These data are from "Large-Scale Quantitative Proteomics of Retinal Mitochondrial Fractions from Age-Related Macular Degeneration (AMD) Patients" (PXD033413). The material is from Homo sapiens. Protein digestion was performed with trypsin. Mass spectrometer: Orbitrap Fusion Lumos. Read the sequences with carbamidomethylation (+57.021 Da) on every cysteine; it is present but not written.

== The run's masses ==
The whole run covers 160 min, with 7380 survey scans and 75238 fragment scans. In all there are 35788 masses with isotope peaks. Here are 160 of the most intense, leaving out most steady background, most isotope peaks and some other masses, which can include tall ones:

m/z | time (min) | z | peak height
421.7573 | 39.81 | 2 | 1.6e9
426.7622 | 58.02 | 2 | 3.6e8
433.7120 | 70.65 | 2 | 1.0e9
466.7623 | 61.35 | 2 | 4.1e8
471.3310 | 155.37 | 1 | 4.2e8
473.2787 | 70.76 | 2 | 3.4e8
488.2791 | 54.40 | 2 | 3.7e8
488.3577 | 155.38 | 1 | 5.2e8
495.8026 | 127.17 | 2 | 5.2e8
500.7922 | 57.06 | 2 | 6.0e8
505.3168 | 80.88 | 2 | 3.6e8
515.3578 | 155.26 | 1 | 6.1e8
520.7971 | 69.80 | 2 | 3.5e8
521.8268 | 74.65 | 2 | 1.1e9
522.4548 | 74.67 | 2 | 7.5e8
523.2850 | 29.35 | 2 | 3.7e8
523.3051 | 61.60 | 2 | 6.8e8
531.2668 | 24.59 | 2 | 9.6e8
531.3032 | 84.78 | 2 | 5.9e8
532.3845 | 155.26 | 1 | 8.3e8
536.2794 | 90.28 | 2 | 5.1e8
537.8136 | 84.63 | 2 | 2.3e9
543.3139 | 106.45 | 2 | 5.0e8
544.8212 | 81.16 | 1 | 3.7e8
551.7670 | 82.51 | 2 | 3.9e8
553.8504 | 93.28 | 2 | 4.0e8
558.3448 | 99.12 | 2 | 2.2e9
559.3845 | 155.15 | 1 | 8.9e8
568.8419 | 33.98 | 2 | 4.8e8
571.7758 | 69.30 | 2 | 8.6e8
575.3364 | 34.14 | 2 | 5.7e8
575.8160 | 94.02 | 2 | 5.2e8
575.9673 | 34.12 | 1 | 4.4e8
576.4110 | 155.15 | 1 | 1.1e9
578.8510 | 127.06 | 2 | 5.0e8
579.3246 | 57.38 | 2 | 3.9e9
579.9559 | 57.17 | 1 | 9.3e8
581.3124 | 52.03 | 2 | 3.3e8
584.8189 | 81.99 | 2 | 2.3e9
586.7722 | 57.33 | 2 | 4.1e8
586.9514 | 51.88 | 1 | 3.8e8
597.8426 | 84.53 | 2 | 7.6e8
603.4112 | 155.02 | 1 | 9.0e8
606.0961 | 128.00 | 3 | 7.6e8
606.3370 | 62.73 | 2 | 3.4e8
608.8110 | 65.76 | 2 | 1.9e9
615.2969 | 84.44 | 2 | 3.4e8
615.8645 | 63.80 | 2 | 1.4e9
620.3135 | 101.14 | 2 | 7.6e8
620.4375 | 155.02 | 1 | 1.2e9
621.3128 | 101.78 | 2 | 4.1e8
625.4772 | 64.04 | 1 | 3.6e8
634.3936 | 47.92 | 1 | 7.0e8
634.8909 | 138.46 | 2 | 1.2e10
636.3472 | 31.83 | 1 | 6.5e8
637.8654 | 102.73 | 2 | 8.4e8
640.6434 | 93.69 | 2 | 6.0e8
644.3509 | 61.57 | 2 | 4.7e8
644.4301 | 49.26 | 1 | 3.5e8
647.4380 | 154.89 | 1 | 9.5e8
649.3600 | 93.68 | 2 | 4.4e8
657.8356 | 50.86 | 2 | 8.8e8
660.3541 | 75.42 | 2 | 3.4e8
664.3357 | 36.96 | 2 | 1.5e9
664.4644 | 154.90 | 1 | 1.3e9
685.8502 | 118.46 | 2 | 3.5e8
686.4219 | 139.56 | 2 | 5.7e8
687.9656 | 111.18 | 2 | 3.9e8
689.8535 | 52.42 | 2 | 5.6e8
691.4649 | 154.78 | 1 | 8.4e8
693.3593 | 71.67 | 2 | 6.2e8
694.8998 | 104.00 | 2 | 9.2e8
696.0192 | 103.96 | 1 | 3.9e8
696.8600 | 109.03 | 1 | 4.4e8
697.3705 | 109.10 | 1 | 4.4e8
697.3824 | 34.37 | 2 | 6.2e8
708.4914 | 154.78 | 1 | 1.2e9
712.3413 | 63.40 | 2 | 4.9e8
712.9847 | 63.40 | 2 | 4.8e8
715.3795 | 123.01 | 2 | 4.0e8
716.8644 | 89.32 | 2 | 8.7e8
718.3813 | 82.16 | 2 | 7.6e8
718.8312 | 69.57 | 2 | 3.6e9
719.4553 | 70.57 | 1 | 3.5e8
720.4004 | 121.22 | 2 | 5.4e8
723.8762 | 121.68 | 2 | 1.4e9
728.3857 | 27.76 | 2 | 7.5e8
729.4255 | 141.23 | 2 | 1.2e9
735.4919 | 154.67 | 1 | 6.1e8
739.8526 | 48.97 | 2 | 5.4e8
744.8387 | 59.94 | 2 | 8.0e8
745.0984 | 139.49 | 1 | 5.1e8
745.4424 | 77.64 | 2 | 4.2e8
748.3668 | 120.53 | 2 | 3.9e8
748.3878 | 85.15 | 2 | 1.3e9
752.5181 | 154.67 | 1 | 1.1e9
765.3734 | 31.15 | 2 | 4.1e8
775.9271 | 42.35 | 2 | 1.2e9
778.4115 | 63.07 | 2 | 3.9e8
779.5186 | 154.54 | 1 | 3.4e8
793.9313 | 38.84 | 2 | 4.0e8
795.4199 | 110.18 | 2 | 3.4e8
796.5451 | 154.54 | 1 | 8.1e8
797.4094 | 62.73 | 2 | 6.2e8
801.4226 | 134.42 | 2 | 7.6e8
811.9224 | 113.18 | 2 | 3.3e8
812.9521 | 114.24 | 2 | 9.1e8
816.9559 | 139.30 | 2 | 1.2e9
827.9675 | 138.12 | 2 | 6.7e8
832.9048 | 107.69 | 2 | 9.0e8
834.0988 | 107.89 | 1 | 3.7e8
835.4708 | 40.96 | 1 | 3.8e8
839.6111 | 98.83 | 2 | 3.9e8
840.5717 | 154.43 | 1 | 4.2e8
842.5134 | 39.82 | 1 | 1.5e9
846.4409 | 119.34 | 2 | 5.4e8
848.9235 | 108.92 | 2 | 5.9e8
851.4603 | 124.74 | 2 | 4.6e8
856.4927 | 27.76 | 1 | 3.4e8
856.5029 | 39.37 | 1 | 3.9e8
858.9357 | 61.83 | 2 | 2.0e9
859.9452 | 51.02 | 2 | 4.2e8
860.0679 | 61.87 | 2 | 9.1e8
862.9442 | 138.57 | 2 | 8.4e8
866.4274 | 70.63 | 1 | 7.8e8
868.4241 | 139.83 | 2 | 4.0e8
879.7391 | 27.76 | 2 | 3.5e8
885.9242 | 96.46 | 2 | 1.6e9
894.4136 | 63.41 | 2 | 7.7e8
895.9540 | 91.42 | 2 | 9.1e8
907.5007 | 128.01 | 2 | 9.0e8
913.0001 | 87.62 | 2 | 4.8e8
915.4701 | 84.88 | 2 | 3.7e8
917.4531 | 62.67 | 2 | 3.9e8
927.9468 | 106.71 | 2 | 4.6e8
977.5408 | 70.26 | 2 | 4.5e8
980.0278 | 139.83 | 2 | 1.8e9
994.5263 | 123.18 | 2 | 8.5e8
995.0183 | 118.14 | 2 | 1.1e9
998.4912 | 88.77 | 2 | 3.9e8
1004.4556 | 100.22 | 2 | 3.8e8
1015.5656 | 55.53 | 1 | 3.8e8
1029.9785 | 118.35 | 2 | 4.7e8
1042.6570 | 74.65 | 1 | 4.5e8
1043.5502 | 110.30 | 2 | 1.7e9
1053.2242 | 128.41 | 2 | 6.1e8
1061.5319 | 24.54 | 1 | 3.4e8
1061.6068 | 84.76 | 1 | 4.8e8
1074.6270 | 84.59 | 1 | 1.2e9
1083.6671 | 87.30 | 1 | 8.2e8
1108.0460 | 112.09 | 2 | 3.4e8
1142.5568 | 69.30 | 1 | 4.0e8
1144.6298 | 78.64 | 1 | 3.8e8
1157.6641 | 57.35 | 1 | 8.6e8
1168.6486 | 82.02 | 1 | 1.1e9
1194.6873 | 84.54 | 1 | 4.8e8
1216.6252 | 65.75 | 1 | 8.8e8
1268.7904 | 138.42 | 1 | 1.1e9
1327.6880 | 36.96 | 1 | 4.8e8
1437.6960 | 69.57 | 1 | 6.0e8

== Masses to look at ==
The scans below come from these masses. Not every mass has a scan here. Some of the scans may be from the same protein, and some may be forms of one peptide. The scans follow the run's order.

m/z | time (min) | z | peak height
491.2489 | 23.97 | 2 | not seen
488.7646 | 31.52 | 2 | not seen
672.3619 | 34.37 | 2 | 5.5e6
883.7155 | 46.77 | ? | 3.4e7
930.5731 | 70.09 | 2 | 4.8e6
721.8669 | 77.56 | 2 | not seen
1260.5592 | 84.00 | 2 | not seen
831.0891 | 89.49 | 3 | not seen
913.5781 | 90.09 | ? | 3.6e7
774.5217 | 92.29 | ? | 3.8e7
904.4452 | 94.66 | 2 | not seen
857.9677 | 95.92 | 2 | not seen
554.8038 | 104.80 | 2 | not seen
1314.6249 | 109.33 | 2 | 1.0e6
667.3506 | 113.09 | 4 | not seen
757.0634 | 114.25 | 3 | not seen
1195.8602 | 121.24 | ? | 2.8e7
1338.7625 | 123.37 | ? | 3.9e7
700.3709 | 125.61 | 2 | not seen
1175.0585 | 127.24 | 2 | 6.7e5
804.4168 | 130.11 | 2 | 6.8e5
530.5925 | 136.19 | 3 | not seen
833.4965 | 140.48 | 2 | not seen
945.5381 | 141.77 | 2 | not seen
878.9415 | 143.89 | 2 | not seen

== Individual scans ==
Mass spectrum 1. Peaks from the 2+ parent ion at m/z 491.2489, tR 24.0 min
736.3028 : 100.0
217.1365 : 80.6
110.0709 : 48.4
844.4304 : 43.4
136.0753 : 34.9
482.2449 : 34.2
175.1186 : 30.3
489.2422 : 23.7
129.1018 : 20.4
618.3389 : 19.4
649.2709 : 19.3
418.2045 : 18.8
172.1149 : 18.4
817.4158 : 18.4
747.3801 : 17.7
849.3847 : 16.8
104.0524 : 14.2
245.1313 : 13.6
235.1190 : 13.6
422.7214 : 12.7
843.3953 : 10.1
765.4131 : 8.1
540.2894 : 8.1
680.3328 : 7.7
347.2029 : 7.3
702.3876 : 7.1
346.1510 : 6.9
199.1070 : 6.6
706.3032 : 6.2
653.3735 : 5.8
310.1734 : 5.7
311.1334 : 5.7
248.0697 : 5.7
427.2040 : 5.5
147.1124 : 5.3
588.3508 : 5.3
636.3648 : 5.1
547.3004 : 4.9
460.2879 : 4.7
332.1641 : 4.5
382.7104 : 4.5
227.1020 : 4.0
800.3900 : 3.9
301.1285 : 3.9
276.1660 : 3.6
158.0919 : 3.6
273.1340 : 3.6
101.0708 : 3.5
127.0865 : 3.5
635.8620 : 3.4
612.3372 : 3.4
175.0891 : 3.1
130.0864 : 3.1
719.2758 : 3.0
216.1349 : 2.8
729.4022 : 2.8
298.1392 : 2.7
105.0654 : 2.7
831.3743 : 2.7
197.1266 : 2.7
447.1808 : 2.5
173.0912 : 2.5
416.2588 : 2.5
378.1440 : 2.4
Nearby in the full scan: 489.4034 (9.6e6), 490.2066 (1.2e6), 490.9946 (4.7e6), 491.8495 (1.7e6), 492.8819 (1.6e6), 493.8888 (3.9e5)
Marked peaks:
y1: 175.12
y4: 416.26
y5: 547.30
y6: 618.34
y7: 747.38
y8: 844.43
y8²⁺: 422.72
b2: 235.12
y1-NH3: 158.09
b3-H2O: 346.15
precursor-H2O²⁺: 482.24
int(PEA): 298.14
imm M: 104.05
imm H: 110.07
Peptide call: HPEAMAAVR
ID confidence: 99%
Other contenders: none found

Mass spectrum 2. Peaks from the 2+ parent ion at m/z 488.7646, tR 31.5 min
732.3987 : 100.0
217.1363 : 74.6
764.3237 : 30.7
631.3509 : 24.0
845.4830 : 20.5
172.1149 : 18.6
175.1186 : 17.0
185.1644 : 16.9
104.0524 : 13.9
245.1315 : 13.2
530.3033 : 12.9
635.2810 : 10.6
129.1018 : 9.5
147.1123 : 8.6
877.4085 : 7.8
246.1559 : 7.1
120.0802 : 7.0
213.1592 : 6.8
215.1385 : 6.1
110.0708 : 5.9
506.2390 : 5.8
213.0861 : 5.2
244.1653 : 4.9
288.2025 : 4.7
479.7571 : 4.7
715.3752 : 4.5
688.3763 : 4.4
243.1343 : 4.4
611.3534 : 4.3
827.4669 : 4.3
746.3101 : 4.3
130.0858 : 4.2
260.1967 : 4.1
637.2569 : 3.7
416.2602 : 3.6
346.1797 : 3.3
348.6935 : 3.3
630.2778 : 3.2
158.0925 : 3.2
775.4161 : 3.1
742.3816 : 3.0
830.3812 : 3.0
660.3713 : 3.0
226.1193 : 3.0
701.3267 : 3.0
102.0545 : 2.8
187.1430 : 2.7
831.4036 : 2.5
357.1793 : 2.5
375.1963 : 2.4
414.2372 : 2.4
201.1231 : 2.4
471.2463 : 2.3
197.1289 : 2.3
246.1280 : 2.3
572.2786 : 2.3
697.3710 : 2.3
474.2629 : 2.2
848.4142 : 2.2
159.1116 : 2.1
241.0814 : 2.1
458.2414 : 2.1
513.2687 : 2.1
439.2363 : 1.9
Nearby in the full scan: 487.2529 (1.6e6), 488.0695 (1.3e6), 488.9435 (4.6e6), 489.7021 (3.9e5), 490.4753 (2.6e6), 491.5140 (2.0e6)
Marked peaks:
y1: 175.12
y2: 288.20
y3: 416.26
y4: 530.30
y5: 631.35
y6: 732.40
y7: 845.48
b2: 245.13
b3: 346.18
y1-NH3: 158.09
y6-NH3: 715.38
y7-H2O: 827.47
y7-H2O²⁺: 414.24
a2: 217.14
precursor-H2O²⁺: 479.76
int(LT-CO): 187.14
int(LT-H2O): 197.13
int(LT): 215.14
imm M: 104.05
Peptide call: MLTTNQIR
ID confidence: 99%
Other contenders: none found

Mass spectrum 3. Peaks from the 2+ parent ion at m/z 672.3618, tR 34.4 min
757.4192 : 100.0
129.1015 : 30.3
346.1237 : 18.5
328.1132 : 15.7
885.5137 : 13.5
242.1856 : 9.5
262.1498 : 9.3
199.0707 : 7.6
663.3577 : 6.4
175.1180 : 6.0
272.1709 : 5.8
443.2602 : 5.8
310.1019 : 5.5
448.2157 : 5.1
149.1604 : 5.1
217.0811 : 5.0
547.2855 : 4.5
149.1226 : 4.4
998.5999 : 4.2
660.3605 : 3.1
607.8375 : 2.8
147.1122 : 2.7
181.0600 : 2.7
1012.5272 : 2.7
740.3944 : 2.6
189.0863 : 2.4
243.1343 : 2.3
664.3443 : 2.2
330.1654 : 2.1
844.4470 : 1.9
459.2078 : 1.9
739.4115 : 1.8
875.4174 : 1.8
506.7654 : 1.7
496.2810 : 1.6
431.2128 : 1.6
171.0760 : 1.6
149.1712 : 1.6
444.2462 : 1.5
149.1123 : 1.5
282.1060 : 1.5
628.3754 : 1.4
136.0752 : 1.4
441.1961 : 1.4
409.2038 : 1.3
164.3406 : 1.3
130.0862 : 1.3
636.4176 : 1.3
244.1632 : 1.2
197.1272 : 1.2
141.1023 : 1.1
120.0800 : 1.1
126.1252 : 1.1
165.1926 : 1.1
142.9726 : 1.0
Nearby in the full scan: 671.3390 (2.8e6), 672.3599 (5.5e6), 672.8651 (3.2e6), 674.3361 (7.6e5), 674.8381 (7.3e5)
Marked peaks:
y1: 175.12
y2: 262.15
y4: 448.22
y5: 547.29
y6: 660.36
y7: 757.42
y8: 885.51
y8²⁺: 443.26
y9: 998.60
y11²⁺: 607.84
b2: 217.08
b3: 346.12
b4: 459.21
y7-H2O: 739.41
y7-NH3: 740.39
b2-H2O: 199.07
b3-H2O: 328.11
b4-H2O: 441.20
a2: 189.09
a4: 431.21
precursor-H2O²⁺: 663.36
int(LK): 242.19
int(EL): 243.13
int(SEL): 330.17
Peptide call: ESELKPLVGESR
ID confidence: 99%
Other contenders: none found

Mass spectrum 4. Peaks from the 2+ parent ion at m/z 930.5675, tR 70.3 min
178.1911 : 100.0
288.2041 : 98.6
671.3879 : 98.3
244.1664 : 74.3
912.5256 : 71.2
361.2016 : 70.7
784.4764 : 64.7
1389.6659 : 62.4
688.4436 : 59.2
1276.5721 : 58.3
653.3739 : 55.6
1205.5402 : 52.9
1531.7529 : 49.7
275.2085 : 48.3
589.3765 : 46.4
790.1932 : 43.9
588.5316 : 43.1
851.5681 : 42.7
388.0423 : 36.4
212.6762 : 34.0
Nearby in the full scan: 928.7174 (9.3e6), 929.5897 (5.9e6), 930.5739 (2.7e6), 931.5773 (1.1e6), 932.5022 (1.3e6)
Marked peaks:
y2: 275.21
b6: 671.39
b7: 784.48
b6-H2O: 653.37
Peptide call: RNVSTLLIELGFQIKK via the M+1 peak
ID confidence: 60%
Other contenders: none found

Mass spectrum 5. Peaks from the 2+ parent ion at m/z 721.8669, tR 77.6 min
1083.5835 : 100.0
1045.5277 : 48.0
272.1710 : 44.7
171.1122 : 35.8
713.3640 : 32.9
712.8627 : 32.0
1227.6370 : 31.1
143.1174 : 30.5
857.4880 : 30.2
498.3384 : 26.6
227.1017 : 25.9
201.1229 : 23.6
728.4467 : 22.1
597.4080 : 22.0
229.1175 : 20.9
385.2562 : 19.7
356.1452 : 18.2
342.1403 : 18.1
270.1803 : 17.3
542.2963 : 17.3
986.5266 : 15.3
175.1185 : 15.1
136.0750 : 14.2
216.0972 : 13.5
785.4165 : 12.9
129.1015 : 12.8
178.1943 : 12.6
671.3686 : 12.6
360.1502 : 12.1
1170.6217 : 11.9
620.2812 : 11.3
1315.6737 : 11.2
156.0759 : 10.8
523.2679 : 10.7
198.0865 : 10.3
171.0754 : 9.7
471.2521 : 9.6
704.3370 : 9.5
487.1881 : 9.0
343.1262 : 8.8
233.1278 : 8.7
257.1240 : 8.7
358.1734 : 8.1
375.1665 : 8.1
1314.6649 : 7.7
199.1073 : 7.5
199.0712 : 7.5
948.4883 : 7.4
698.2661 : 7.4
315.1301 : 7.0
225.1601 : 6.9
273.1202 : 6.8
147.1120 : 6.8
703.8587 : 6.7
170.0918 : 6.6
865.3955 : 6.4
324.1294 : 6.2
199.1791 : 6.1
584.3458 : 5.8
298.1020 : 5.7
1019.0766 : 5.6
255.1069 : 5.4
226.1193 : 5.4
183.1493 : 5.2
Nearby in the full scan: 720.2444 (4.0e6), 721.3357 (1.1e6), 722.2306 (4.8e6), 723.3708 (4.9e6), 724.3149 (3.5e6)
Marked peaks:
y1: 175.12
y2: 272.17
y3: 385.26
y4: 498.34
y5: 597.41
y6: 728.45
y7: 857.49
y8: 986.53
y9: 1083.58
y9²⁺: 542.30
y10: 1170.62
y11: 1227.64
y12: 1314.66
b2: 216.10
b3: 273.12
b4: 360.15
b2-H2O: 198.09
b2-NH3: 199.07
b3-H2O: 255.11
b4-H2O: 342.14
b4-NH3: 343.13
b7-NH3: 698.27
precursor-H2O²⁺: 712.86
int(PE-CO): 199.11
int(PE): 227.10
int(PEE): 356.15
int(PEEM): 487.19
precursor-H2O²⁺ M+1: 713.36
y12 M+1: 1315.67
Peptide call: QSGSPEEMVLLPR
ID confidence: 99%
Other contenders: none found

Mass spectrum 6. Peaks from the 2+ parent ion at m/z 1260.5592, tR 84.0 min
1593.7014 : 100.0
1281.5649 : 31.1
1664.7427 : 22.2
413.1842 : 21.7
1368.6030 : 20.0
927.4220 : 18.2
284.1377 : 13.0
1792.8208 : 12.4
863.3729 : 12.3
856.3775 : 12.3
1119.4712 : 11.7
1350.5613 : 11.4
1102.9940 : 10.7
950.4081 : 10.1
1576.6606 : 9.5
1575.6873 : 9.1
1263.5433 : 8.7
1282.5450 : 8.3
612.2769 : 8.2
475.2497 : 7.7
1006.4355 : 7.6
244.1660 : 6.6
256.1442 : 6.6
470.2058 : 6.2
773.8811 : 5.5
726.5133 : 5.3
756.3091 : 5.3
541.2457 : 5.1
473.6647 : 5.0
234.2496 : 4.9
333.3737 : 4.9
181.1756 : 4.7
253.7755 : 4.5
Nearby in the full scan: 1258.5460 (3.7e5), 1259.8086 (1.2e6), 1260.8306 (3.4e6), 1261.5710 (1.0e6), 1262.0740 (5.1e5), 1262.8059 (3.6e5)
Marked peaks:
y2: 244.17
y5: 475.25
y9: 863.37
y10: 950.41
y13: 1281.56
y14: 1368.60
y16: 1593.70
y17: 1664.74
y19: 1792.82
y22²⁺: 1102.99
b8: 856.38
b9: 927.42
y13-H2O: 1263.54
y14-H2O: 1350.56
y16-H2O: 1575.69
y16-NH3: 1576.66
int(PW-CO): 256.14
int(PW): 284.14
int(PWE): 413.18
int(PWEG): 470.21
int(PWEGA): 541.25
int(PWEGAA): 612.28
Peptide call: SDLPWEGAAPQSPSFSGSEDSGSPK
ID confidence: 90%
Other contenders: none found

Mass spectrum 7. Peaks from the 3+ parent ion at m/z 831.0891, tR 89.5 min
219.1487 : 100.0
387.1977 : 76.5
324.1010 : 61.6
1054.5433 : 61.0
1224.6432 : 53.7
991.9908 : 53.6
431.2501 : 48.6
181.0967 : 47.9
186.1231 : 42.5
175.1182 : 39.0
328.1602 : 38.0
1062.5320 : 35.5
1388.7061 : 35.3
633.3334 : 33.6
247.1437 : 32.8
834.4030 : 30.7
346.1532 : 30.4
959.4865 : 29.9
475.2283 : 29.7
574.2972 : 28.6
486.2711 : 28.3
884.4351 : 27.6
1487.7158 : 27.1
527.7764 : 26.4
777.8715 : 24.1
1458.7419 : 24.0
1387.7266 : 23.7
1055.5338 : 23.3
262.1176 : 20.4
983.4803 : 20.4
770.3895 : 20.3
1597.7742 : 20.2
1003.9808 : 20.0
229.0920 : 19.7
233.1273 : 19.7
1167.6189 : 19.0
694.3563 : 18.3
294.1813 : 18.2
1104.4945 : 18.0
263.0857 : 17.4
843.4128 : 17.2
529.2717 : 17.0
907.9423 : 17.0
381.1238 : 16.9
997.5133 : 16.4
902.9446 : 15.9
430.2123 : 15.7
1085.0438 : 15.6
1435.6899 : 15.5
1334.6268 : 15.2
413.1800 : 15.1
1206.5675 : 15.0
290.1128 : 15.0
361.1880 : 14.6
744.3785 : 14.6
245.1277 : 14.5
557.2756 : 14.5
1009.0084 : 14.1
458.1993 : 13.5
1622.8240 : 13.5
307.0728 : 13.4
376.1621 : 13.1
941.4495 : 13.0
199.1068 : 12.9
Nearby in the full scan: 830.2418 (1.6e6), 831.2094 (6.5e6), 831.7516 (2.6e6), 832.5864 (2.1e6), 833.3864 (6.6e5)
Marked peaks:
y4: 431.25
y11: 1206.57
y12: 1334.63
y13: 1435.69
y16²⁺: 902.94
y17²⁺: 959.49
y18²⁺: 1009.01
b2: 247.14
b3: 361.19
b4: 475.23
b5: 574.30
b4-NH3: 458.20
b5-NH3: 557.28
a2: 219.15
int(NNV): 328.16
int(FNN): 376.16
Peptide call: VFNNVLLQQTQHLDSHGEPTIT
ID confidence: 90%
Other contenders: none found

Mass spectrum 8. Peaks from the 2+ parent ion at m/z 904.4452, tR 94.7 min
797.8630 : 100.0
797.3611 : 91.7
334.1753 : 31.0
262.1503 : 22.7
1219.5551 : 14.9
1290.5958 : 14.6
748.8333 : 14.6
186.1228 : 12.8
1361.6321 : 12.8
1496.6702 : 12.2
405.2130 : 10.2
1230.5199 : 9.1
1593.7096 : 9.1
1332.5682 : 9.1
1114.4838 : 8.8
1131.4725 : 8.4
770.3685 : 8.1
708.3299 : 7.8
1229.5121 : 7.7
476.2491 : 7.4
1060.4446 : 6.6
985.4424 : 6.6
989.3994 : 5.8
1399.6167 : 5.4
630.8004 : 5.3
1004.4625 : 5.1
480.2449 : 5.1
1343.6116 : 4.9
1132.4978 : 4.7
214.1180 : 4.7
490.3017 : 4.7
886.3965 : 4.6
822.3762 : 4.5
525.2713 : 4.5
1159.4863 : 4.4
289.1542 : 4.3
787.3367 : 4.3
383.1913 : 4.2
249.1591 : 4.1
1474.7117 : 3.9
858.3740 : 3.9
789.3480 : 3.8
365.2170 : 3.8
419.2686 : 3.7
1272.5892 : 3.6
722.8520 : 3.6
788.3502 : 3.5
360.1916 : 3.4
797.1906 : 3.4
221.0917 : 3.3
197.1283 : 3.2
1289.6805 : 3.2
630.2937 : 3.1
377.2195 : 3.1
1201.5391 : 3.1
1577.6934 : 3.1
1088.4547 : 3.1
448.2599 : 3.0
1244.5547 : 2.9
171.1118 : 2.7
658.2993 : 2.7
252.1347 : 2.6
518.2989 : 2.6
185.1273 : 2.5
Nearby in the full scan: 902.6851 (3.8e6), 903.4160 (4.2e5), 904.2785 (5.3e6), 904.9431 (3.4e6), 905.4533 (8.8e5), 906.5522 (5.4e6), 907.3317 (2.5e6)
Marked peaks:
y7: 770.37
y9: 1004.46
y11: 1219.56
y12: 1290.60
y14: 1474.71
b2: 171.11
b3: 334.18
b5: 518.30
b13: 1361.63
b15: 1577.69
y11-H2O: 1201.54
y12-H2O: 1272.59
b13-H2O: 1343.61
b14-H2O²⁺: 722.85
a5: 490.30
Peptide call: IGYLAASQSFHEGTDVI
ID confidence: 99%
Other contenders: none found

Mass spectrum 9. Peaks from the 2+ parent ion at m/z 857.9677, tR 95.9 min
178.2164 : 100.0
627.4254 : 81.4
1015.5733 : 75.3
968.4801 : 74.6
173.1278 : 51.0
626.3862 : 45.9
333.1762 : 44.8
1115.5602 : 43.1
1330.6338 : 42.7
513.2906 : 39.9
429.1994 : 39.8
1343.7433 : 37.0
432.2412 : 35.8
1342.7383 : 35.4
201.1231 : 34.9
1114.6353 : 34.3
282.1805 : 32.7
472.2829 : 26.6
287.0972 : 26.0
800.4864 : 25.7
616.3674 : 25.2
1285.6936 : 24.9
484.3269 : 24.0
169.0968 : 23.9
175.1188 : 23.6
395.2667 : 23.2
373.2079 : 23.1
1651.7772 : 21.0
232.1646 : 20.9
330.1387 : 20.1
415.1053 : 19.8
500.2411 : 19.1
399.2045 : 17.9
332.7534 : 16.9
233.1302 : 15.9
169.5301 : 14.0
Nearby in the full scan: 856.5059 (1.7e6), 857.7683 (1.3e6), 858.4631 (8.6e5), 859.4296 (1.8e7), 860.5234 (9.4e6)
Marked peaks:
y3: 333.18
y4: 432.24
y6: 616.37
y8: 800.49
y10: 1015.57
y11: 1114.64
y13: 1285.69
y14: 1342.74
b2: 201.12
b4: 373.21
b11-H2O: 968.48
a2: 173.13
int(TGGN): 330.14
y14 M+1: 1343.74
Peptide call: SLATGGNVSQALALVGEK
ID confidence: 99%
Other contenders: none found

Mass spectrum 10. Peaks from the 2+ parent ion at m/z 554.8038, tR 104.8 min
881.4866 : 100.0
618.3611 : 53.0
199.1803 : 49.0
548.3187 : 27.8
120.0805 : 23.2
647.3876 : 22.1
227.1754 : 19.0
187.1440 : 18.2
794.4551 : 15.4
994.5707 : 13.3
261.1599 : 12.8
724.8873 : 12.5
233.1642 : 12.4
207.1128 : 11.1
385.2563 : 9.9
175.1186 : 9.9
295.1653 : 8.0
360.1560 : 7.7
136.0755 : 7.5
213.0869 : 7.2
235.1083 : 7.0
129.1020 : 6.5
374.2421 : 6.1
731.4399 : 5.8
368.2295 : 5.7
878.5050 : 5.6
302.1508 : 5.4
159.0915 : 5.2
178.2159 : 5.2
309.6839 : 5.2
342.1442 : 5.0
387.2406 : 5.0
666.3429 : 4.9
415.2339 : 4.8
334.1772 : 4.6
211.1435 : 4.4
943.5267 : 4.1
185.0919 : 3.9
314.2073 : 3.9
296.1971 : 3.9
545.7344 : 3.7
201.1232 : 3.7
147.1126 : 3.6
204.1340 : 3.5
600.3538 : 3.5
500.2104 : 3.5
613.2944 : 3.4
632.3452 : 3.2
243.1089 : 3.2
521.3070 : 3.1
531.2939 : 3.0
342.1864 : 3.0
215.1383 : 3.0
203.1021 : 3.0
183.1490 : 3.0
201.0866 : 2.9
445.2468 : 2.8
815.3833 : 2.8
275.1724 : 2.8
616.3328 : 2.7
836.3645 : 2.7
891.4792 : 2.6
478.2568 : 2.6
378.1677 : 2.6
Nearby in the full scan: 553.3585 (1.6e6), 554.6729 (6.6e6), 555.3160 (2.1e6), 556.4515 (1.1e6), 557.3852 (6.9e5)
Marked peaks:
y1: 147.11
y2: 204.13
y4: 374.24
y5: 521.31
y5²⁺: 261.16
y6: 618.36
y6²⁺: 309.68
y7: 731.44
y8: 878.51
b3: 378.17
y1-H2O: 129.10
b2-H2O: 213.09
b3-H2O: 360.16
a2: 203.10
int(PFG): 302.15
int(IPFG): 415.23
imm F: 120.08
Peptide call: ETFIPFGIGK
ID confidence: 99%
Other contenders: none found
Likely also present: ILSFVYPIR (2+), giving y1 175.12, b2 227.18, b3 314.21, y3 385.26, y4 548.32, y5 647.39, y6 794.46, y7 881.49, y8 994.57

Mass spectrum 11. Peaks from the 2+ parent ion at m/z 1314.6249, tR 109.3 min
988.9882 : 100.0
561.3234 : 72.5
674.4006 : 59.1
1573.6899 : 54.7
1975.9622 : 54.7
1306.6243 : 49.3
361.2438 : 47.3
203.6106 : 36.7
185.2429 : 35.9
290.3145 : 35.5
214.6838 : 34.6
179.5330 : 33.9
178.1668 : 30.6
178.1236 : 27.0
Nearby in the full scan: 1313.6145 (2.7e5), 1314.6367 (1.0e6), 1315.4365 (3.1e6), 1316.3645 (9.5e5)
Marked peaks:
y3: 361.24
y5: 561.32
y6: 674.40
y17: 1975.96
b14: 1573.69
Peptide call: DVYSSTPTHDDVQQSFFLAETLK
ID confidence: 60%
Other contenders: none found

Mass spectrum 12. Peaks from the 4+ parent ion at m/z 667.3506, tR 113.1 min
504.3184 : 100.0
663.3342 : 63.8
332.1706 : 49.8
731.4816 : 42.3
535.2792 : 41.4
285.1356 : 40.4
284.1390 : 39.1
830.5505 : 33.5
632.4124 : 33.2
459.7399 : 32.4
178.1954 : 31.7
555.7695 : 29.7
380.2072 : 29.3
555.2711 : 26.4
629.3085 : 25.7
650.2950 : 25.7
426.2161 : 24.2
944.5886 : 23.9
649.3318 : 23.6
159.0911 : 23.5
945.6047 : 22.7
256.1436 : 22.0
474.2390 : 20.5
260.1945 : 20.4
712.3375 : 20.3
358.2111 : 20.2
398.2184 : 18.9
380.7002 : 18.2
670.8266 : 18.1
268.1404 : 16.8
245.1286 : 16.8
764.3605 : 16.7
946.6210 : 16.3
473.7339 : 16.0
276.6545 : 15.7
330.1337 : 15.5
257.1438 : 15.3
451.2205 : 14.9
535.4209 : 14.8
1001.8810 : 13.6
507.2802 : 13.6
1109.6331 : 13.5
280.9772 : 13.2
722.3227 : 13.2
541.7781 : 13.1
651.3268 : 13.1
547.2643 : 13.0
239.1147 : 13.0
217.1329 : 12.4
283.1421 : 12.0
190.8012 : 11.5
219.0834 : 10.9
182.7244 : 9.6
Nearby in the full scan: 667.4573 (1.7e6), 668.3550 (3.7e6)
Marked peaks:
y2: 260.19
y4: 504.32
y5: 632.41
y6: 731.48
y7: 830.55
y8: 944.59
b2: 285.14
b3: 398.22
b4: 535.28
b4²⁺: 268.14
b5: 663.33
b5²⁺: 332.17
b6²⁺: 380.70
b7²⁺: 473.73
b8²⁺: 555.27
b3-H2O: 380.21
b10-NH3²⁺: 670.83
a2: 257.14
a4: 507.28
int(PF-CO): 217.13
int(PF): 245.13
int(PW-CO): 256.14
int(PW): 284.14
int(PFL): 358.21
int(FTTT): 451.22
imm W: 159.09
b8²⁺ M+1: 555.77
Peptide call: HFIHQPWYFTTTYNVVKPFLK
ID confidence: 99%
Other contenders: none found

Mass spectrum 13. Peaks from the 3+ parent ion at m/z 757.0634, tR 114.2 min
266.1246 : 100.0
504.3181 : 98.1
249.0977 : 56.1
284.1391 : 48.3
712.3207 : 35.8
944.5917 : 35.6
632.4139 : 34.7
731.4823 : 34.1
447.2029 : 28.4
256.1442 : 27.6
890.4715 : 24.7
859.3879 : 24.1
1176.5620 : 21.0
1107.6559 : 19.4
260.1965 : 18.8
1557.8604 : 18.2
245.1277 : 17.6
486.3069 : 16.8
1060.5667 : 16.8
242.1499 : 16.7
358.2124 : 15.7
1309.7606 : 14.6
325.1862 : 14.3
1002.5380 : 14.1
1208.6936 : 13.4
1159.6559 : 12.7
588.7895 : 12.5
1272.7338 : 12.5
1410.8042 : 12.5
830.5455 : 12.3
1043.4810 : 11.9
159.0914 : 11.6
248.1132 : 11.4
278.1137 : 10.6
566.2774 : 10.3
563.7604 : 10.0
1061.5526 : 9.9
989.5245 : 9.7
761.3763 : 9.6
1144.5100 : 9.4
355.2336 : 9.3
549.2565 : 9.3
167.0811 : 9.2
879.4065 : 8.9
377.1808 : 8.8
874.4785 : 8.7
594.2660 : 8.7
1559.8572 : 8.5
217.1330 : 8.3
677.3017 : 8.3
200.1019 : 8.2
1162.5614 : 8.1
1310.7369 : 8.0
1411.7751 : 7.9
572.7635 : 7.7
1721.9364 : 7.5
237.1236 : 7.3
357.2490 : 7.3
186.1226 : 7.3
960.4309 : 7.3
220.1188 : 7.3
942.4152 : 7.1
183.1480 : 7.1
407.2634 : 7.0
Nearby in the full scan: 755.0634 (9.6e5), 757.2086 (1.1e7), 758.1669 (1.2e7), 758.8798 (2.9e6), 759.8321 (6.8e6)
Against scan 12, this peptide measures about 397.20 Da lighter. The peaks in common include scan 12's y2, y4, y5, y6, y7 and y8. Shifted by that mass: that scan's b5 to 266.12 (b2 here).
Marked peaks:
y2: 260.20
y3: 407.26
y4: 504.32
y5: 632.41
y6: 731.48
y7: 830.55
y8: 944.59
y9: 1107.66
y10: 1208.69
y11: 1309.76
y12: 1410.80
y13: 1557.86
y16²⁺: 1002.54
b2: 266.12
b4: 549.26
b5: 712.32
b6: 859.39
b7: 960.43
y4-H2O: 486.31
b2-H2O: 248.11
b2-NH3: 249.10
b7-H2O: 942.42
b8-H2O: 1043.48
b9-H2O: 1144.51
b9-H2O²⁺: 572.76
int(PF-CO): 217.13
int(PF): 245.13
int(PW-CO): 256.14
int(YN): 278.11
int(PW): 284.14
int(PFL): 358.21
int(YNV): 377.18
int(PWY): 447.20
imm W: 159.09
Peptide call: HQPWYFTTTYNVVKPFLK
ID confidence: 99%
Other contenders: none found

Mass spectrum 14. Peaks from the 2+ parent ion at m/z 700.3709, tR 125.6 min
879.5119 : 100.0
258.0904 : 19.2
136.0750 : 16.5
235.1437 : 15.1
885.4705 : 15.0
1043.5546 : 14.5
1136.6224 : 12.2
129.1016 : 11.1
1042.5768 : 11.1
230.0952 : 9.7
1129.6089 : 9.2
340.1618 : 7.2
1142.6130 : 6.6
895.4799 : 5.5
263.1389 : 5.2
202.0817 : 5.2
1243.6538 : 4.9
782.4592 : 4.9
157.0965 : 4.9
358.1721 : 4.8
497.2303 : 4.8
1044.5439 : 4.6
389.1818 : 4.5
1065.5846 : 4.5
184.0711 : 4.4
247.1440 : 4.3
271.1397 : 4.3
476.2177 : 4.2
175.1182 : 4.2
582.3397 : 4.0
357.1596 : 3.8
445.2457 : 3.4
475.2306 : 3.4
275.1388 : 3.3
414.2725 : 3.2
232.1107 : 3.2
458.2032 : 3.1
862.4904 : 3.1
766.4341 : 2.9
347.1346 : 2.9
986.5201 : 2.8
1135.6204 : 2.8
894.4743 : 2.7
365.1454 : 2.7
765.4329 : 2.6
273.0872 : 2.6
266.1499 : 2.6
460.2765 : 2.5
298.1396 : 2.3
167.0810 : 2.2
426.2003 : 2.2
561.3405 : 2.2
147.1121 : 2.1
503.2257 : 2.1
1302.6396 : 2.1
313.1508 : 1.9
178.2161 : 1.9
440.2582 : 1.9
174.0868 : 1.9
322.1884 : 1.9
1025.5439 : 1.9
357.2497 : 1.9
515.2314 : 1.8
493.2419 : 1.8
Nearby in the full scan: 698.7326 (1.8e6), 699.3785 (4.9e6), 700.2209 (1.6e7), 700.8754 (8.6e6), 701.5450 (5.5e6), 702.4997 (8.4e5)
Marked peaks:
y1: 175.12
y2: 322.19
y4: 582.34
y6: 782.46
y7: 879.51
y7²⁺: 440.26
y8: 1042.58
y9: 1129.61
y10: 1243.65
b2: 157.10
b3: 271.14
b4: 358.17
y6-NH3: 765.43
y7-NH3: 862.49
y8-NH3: 1025.54
b4-H2O: 340.16
b5-H2O: 503.23
a2: 129.10
int(NS-CO): 174.09
int(NS-H2O): 184.07
int(NS): 202.08
int(NSY-H2O): 347.13
int(NSY): 365.15
int(PSLF): 445.25
imm Y: 136.08
Peptide call: GVNSYPSLFIFR
ID confidence: 99%
Other contenders: none found
Likely also present: YVAGIEGFFGPLK (2+), giving y1 147.11, b2 263.14, y3 357.25, y4 414.27, y5 561.34, y8 894.47, y11 1135.62

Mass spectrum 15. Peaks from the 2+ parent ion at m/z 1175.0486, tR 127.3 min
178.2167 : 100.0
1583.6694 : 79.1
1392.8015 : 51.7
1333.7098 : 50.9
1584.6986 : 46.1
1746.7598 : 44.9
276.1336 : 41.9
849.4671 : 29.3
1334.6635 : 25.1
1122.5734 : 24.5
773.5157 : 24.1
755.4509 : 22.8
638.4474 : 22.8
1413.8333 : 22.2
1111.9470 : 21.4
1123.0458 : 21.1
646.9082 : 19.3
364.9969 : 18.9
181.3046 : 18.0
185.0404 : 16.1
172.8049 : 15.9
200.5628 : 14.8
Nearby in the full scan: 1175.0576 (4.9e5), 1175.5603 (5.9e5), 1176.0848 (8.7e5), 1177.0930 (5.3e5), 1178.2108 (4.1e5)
Marked peaks:
y15: 1583.67
y16: 1746.76
b2: 276.13
Peptide call: FQLTLYPDATEGEAYADMSKV
ID confidence: 60%
Other contenders: none found

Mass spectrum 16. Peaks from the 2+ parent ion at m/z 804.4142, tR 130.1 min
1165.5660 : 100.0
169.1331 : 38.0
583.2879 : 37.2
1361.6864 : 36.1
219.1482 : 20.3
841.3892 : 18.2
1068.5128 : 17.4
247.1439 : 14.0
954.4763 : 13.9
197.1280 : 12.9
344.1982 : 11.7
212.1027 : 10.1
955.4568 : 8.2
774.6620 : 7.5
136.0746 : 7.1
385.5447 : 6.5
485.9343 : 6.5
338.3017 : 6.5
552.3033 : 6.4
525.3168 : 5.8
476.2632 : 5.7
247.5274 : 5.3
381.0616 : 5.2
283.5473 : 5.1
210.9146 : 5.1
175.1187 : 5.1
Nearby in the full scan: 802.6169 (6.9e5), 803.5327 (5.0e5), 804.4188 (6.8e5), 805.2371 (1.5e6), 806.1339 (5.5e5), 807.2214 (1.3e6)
Marked peaks:
y1: 175.12
y6: 841.39
y7: 954.48
y8: 1068.51
y9: 1165.57
y9²⁺: 583.29
y11: 1361.69
b2: 247.14
b3: 344.20
a2: 219.15
int(PV-CO): 169.13
int(PV): 197.13
int(PN): 212.10
imm Y: 136.07
Peptide call: VFPVPNICEYLTR
ID confidence: 99%
Other contenders: none found

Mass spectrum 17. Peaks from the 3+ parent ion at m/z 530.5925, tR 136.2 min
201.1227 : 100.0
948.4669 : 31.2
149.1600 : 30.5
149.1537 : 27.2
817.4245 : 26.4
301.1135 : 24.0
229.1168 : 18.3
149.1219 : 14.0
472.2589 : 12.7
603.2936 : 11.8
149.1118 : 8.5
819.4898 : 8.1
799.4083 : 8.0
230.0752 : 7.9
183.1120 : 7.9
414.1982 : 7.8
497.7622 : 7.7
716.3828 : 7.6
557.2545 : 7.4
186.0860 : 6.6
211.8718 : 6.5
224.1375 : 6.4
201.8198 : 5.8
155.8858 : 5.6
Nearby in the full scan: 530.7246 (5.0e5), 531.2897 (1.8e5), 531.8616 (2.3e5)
Marked peaks:
y4: 472.26
y5: 603.29
y6: 716.38
y7: 817.42
y8: 948.47
b2: 229.12
b4: 414.20
y7-H2O: 799.41
a2: 201.12
int(AN): 186.09
int(AND): 301.11
Peptide call: DLANDIMTLMSHTK
ID confidence: 99%
Other contenders: none found

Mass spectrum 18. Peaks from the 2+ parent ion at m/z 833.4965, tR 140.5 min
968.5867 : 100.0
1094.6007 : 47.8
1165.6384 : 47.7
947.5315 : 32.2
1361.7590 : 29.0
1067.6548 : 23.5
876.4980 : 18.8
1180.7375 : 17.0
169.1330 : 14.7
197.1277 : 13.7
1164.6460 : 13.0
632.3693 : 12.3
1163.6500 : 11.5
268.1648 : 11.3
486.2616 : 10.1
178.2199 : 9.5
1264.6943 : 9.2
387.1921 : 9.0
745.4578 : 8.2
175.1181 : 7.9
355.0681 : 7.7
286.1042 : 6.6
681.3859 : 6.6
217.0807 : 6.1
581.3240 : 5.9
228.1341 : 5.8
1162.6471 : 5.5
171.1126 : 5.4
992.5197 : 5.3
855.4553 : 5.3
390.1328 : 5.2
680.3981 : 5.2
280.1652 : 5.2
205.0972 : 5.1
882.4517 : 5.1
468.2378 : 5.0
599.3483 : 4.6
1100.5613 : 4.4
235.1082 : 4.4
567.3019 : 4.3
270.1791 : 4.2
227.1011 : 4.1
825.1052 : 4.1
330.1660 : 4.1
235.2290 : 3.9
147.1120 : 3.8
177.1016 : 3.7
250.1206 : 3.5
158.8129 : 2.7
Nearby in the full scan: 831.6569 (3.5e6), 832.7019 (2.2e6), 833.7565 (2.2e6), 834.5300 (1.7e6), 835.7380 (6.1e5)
Marked peaks:
y1: 175.12
y10: 968.59
y11: 1067.65
y12: 1180.74
b2: 217.08
b3: 330.17
b4: 387.19
b5: 486.26
b6: 599.35
b5-H2O: 468.24
b6-H2O: 581.32
b7-H2O: 680.40
int(LGV): 270.18
Peptide call: SELGVLVPGTGLAAILR
ID confidence: 90%
Other contenders: none found
Likely also present: GFTPVAFAMLGVTTVR (2+), giving b2 205.10, y6 632.37, y7 745.46, y8 876.50, y9 947.53, y10 1094.60, y11 1165.64, y13 1361.76

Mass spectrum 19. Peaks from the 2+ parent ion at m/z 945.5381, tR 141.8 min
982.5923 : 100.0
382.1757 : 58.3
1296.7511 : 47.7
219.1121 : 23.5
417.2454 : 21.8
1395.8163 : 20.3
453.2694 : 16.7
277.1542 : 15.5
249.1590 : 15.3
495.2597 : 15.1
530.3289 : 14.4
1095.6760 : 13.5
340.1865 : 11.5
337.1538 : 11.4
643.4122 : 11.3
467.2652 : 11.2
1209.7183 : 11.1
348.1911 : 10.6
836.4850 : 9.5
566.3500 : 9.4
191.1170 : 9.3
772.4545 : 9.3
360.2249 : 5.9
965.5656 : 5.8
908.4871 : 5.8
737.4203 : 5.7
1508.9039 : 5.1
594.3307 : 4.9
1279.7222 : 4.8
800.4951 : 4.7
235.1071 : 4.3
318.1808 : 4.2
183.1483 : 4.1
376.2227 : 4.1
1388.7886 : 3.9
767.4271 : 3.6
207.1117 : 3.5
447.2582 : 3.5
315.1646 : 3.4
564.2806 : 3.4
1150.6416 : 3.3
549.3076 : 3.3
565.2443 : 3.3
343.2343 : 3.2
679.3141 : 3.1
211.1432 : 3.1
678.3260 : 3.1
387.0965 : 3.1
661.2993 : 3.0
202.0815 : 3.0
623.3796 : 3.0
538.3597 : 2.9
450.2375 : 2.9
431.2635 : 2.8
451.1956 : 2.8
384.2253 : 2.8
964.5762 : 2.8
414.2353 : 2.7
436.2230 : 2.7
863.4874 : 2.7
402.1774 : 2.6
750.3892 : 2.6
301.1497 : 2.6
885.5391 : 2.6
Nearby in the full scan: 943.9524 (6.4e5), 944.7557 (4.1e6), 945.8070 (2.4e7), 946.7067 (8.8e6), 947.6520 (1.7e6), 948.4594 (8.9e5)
Marked peaks:
y3: 360.22
y4: 417.25
y5: 530.33
y6: 643.41
y7: 772.45
y8: 885.54
y9: 982.59
y10: 1095.68
y11: 1209.72
y12: 1296.75
y13: 1395.82
y14: 1508.90
y15²⁺: 836.49
b2: 219.11
b3: 382.18
b4: 495.26
b5: 594.33
b8: 908.49
y9-H2O: 964.58
y9-NH3: 965.57
y12-NH3: 1279.72
y16-NH3²⁺: 863.49
a2: 191.12
a4: 467.27
int(IP-CO): 183.15
int(SN): 202.08
int(AY-CO): 207.11
int(IP): 211.14
int(AY): 235.11
int(YL-CO): 249.16
int(YL): 277.15
int(VSN): 301.15
int(SNI): 315.16
int(PIE): 340.19
int(AYL): 348.19
int(YLV): 376.22
int(LGNV): 384.23
int(LVSN): 414.24
int(AYLV): 447.26
int(IPIE): 453.27
int(PIELL): 566.35
int(PIELLG): 623.38
Peptide call: FAYLVSNIPIELLGNVK
ID confidence: 99%
Other contenders: none found

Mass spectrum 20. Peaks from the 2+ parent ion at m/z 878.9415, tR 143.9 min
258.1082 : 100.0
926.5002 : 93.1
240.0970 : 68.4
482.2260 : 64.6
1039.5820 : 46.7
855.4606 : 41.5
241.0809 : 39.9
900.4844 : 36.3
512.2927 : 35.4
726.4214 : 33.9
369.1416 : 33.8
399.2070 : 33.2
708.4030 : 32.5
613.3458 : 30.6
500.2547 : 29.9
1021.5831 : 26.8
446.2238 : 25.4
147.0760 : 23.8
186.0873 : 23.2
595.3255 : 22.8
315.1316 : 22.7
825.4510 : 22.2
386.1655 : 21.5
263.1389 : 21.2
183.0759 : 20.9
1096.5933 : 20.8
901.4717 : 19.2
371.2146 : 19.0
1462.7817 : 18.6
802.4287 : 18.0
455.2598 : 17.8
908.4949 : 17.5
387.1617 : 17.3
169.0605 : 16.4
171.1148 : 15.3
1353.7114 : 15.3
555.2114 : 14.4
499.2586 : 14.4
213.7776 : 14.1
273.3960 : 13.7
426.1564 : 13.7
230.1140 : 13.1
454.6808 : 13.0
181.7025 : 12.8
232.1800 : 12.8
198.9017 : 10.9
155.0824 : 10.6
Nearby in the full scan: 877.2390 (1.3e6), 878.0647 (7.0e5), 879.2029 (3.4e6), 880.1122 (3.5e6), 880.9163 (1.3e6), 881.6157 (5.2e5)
Marked peaks:
y2: 147.08
b5: 500.25
b6: 613.35
b7: 726.42
b8: 855.46
b9: 926.50
b10: 1039.58
b11: 1096.59
b13: 1353.71
y3-H2O: 258.11
y4-H2O: 386.17
b6-H2O: 595.33
b7-H2O: 708.40
b9-H2O: 908.49
b10-H2O: 1021.58
a2: 171.11
int(GQ): 186.09
int(GQE): 315.13
int(PMGL): 399.21
int(PMGLL): 512.29
Peptide call: TPMGLLLEALGQEQEAG
ID confidence: 99%
Other contenders: none found

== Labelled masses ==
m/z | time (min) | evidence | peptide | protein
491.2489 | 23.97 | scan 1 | HPEAMAAVR | CYP7B1
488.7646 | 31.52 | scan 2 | MLTTNQIR | AP3D1
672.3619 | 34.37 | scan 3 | ESELKPLVGESR | VPS13C
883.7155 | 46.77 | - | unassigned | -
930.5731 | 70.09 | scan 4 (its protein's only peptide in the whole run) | RNVSTLLIELGFQIKK via the M+1 peak (uncertain) | G2E3, if the peptide is right (rests on one peptide)
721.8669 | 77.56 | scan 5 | QSGSPEEMVLLPR | VPS13C
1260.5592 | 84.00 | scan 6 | SDLPWEGAAPQSPSFSGSEDSGSPK | SNTB2
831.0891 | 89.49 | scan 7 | VFNNVLLQQTQHLDSHGEPTIT | NCKAP1
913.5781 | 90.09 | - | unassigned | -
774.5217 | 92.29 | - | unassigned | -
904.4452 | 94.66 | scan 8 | IGYLAASQSFHEGTDVI | AP3D1
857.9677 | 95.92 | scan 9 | SLATGGNVSQALALVGEK | VPS8
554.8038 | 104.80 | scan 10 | ETFIPFGIGK | CYP2U1
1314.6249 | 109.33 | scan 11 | DVYSSTPTHDDVQQSFFLAETLK (uncertain) | MAN1A2, if the peptide is right
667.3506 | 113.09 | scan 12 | HFIHQPWYFTTTYNVVKPFLK | RLBP1
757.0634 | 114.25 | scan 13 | HQPWYFTTTYNVVKPFLK | RLBP1
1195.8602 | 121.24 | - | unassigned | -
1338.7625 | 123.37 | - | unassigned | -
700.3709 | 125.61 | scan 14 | GVNSYPSLFIFR | DNAJC10
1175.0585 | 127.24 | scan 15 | FQLTLYPDATEGEAYADMSKV (uncertain) | VPS13C, if the peptide is right
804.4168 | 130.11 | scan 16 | VFPVPNICEYLTR | ITPR2
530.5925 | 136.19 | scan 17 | DLANDIMTLMSHTK | AP3D1
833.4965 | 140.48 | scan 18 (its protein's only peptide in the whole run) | SELGVLVPGTGLAAILR | ASPG (rests on one peptide)
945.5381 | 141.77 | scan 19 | FAYLVSNIPIELLGNVK | CYP7B1
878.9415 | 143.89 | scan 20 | TPMGLLLEALGQEQEAG | PRAF2

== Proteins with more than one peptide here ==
- Scans 1 and 19: 2 peptides of Cytochrome P450 7B1 (CYP7B1, O75881). These scans cover residues 223-239 and 311-319 of its 506 residues.
- Scans 2, 8 and 17: 3 peptides of AP-3 complex subunit delta-1 (AP3D1, O14617). These scans cover residues 93-117 and 146-159 of its 1153 residues.
- Scans 3 and 5: 2 peptides of Intermembrane lipid transfer protein VPS13C (VPS13C, Q709C8). These scans cover residues 1569-1580 and 2992-3004 of its 3753 residues. Scan 15 may belong here too.
- Scans 12 and 13: 2 peptides of Retinaldehyde-binding protein 1 (RLBP1, P12271). These scans cover residues 239-259 of its 317 residues.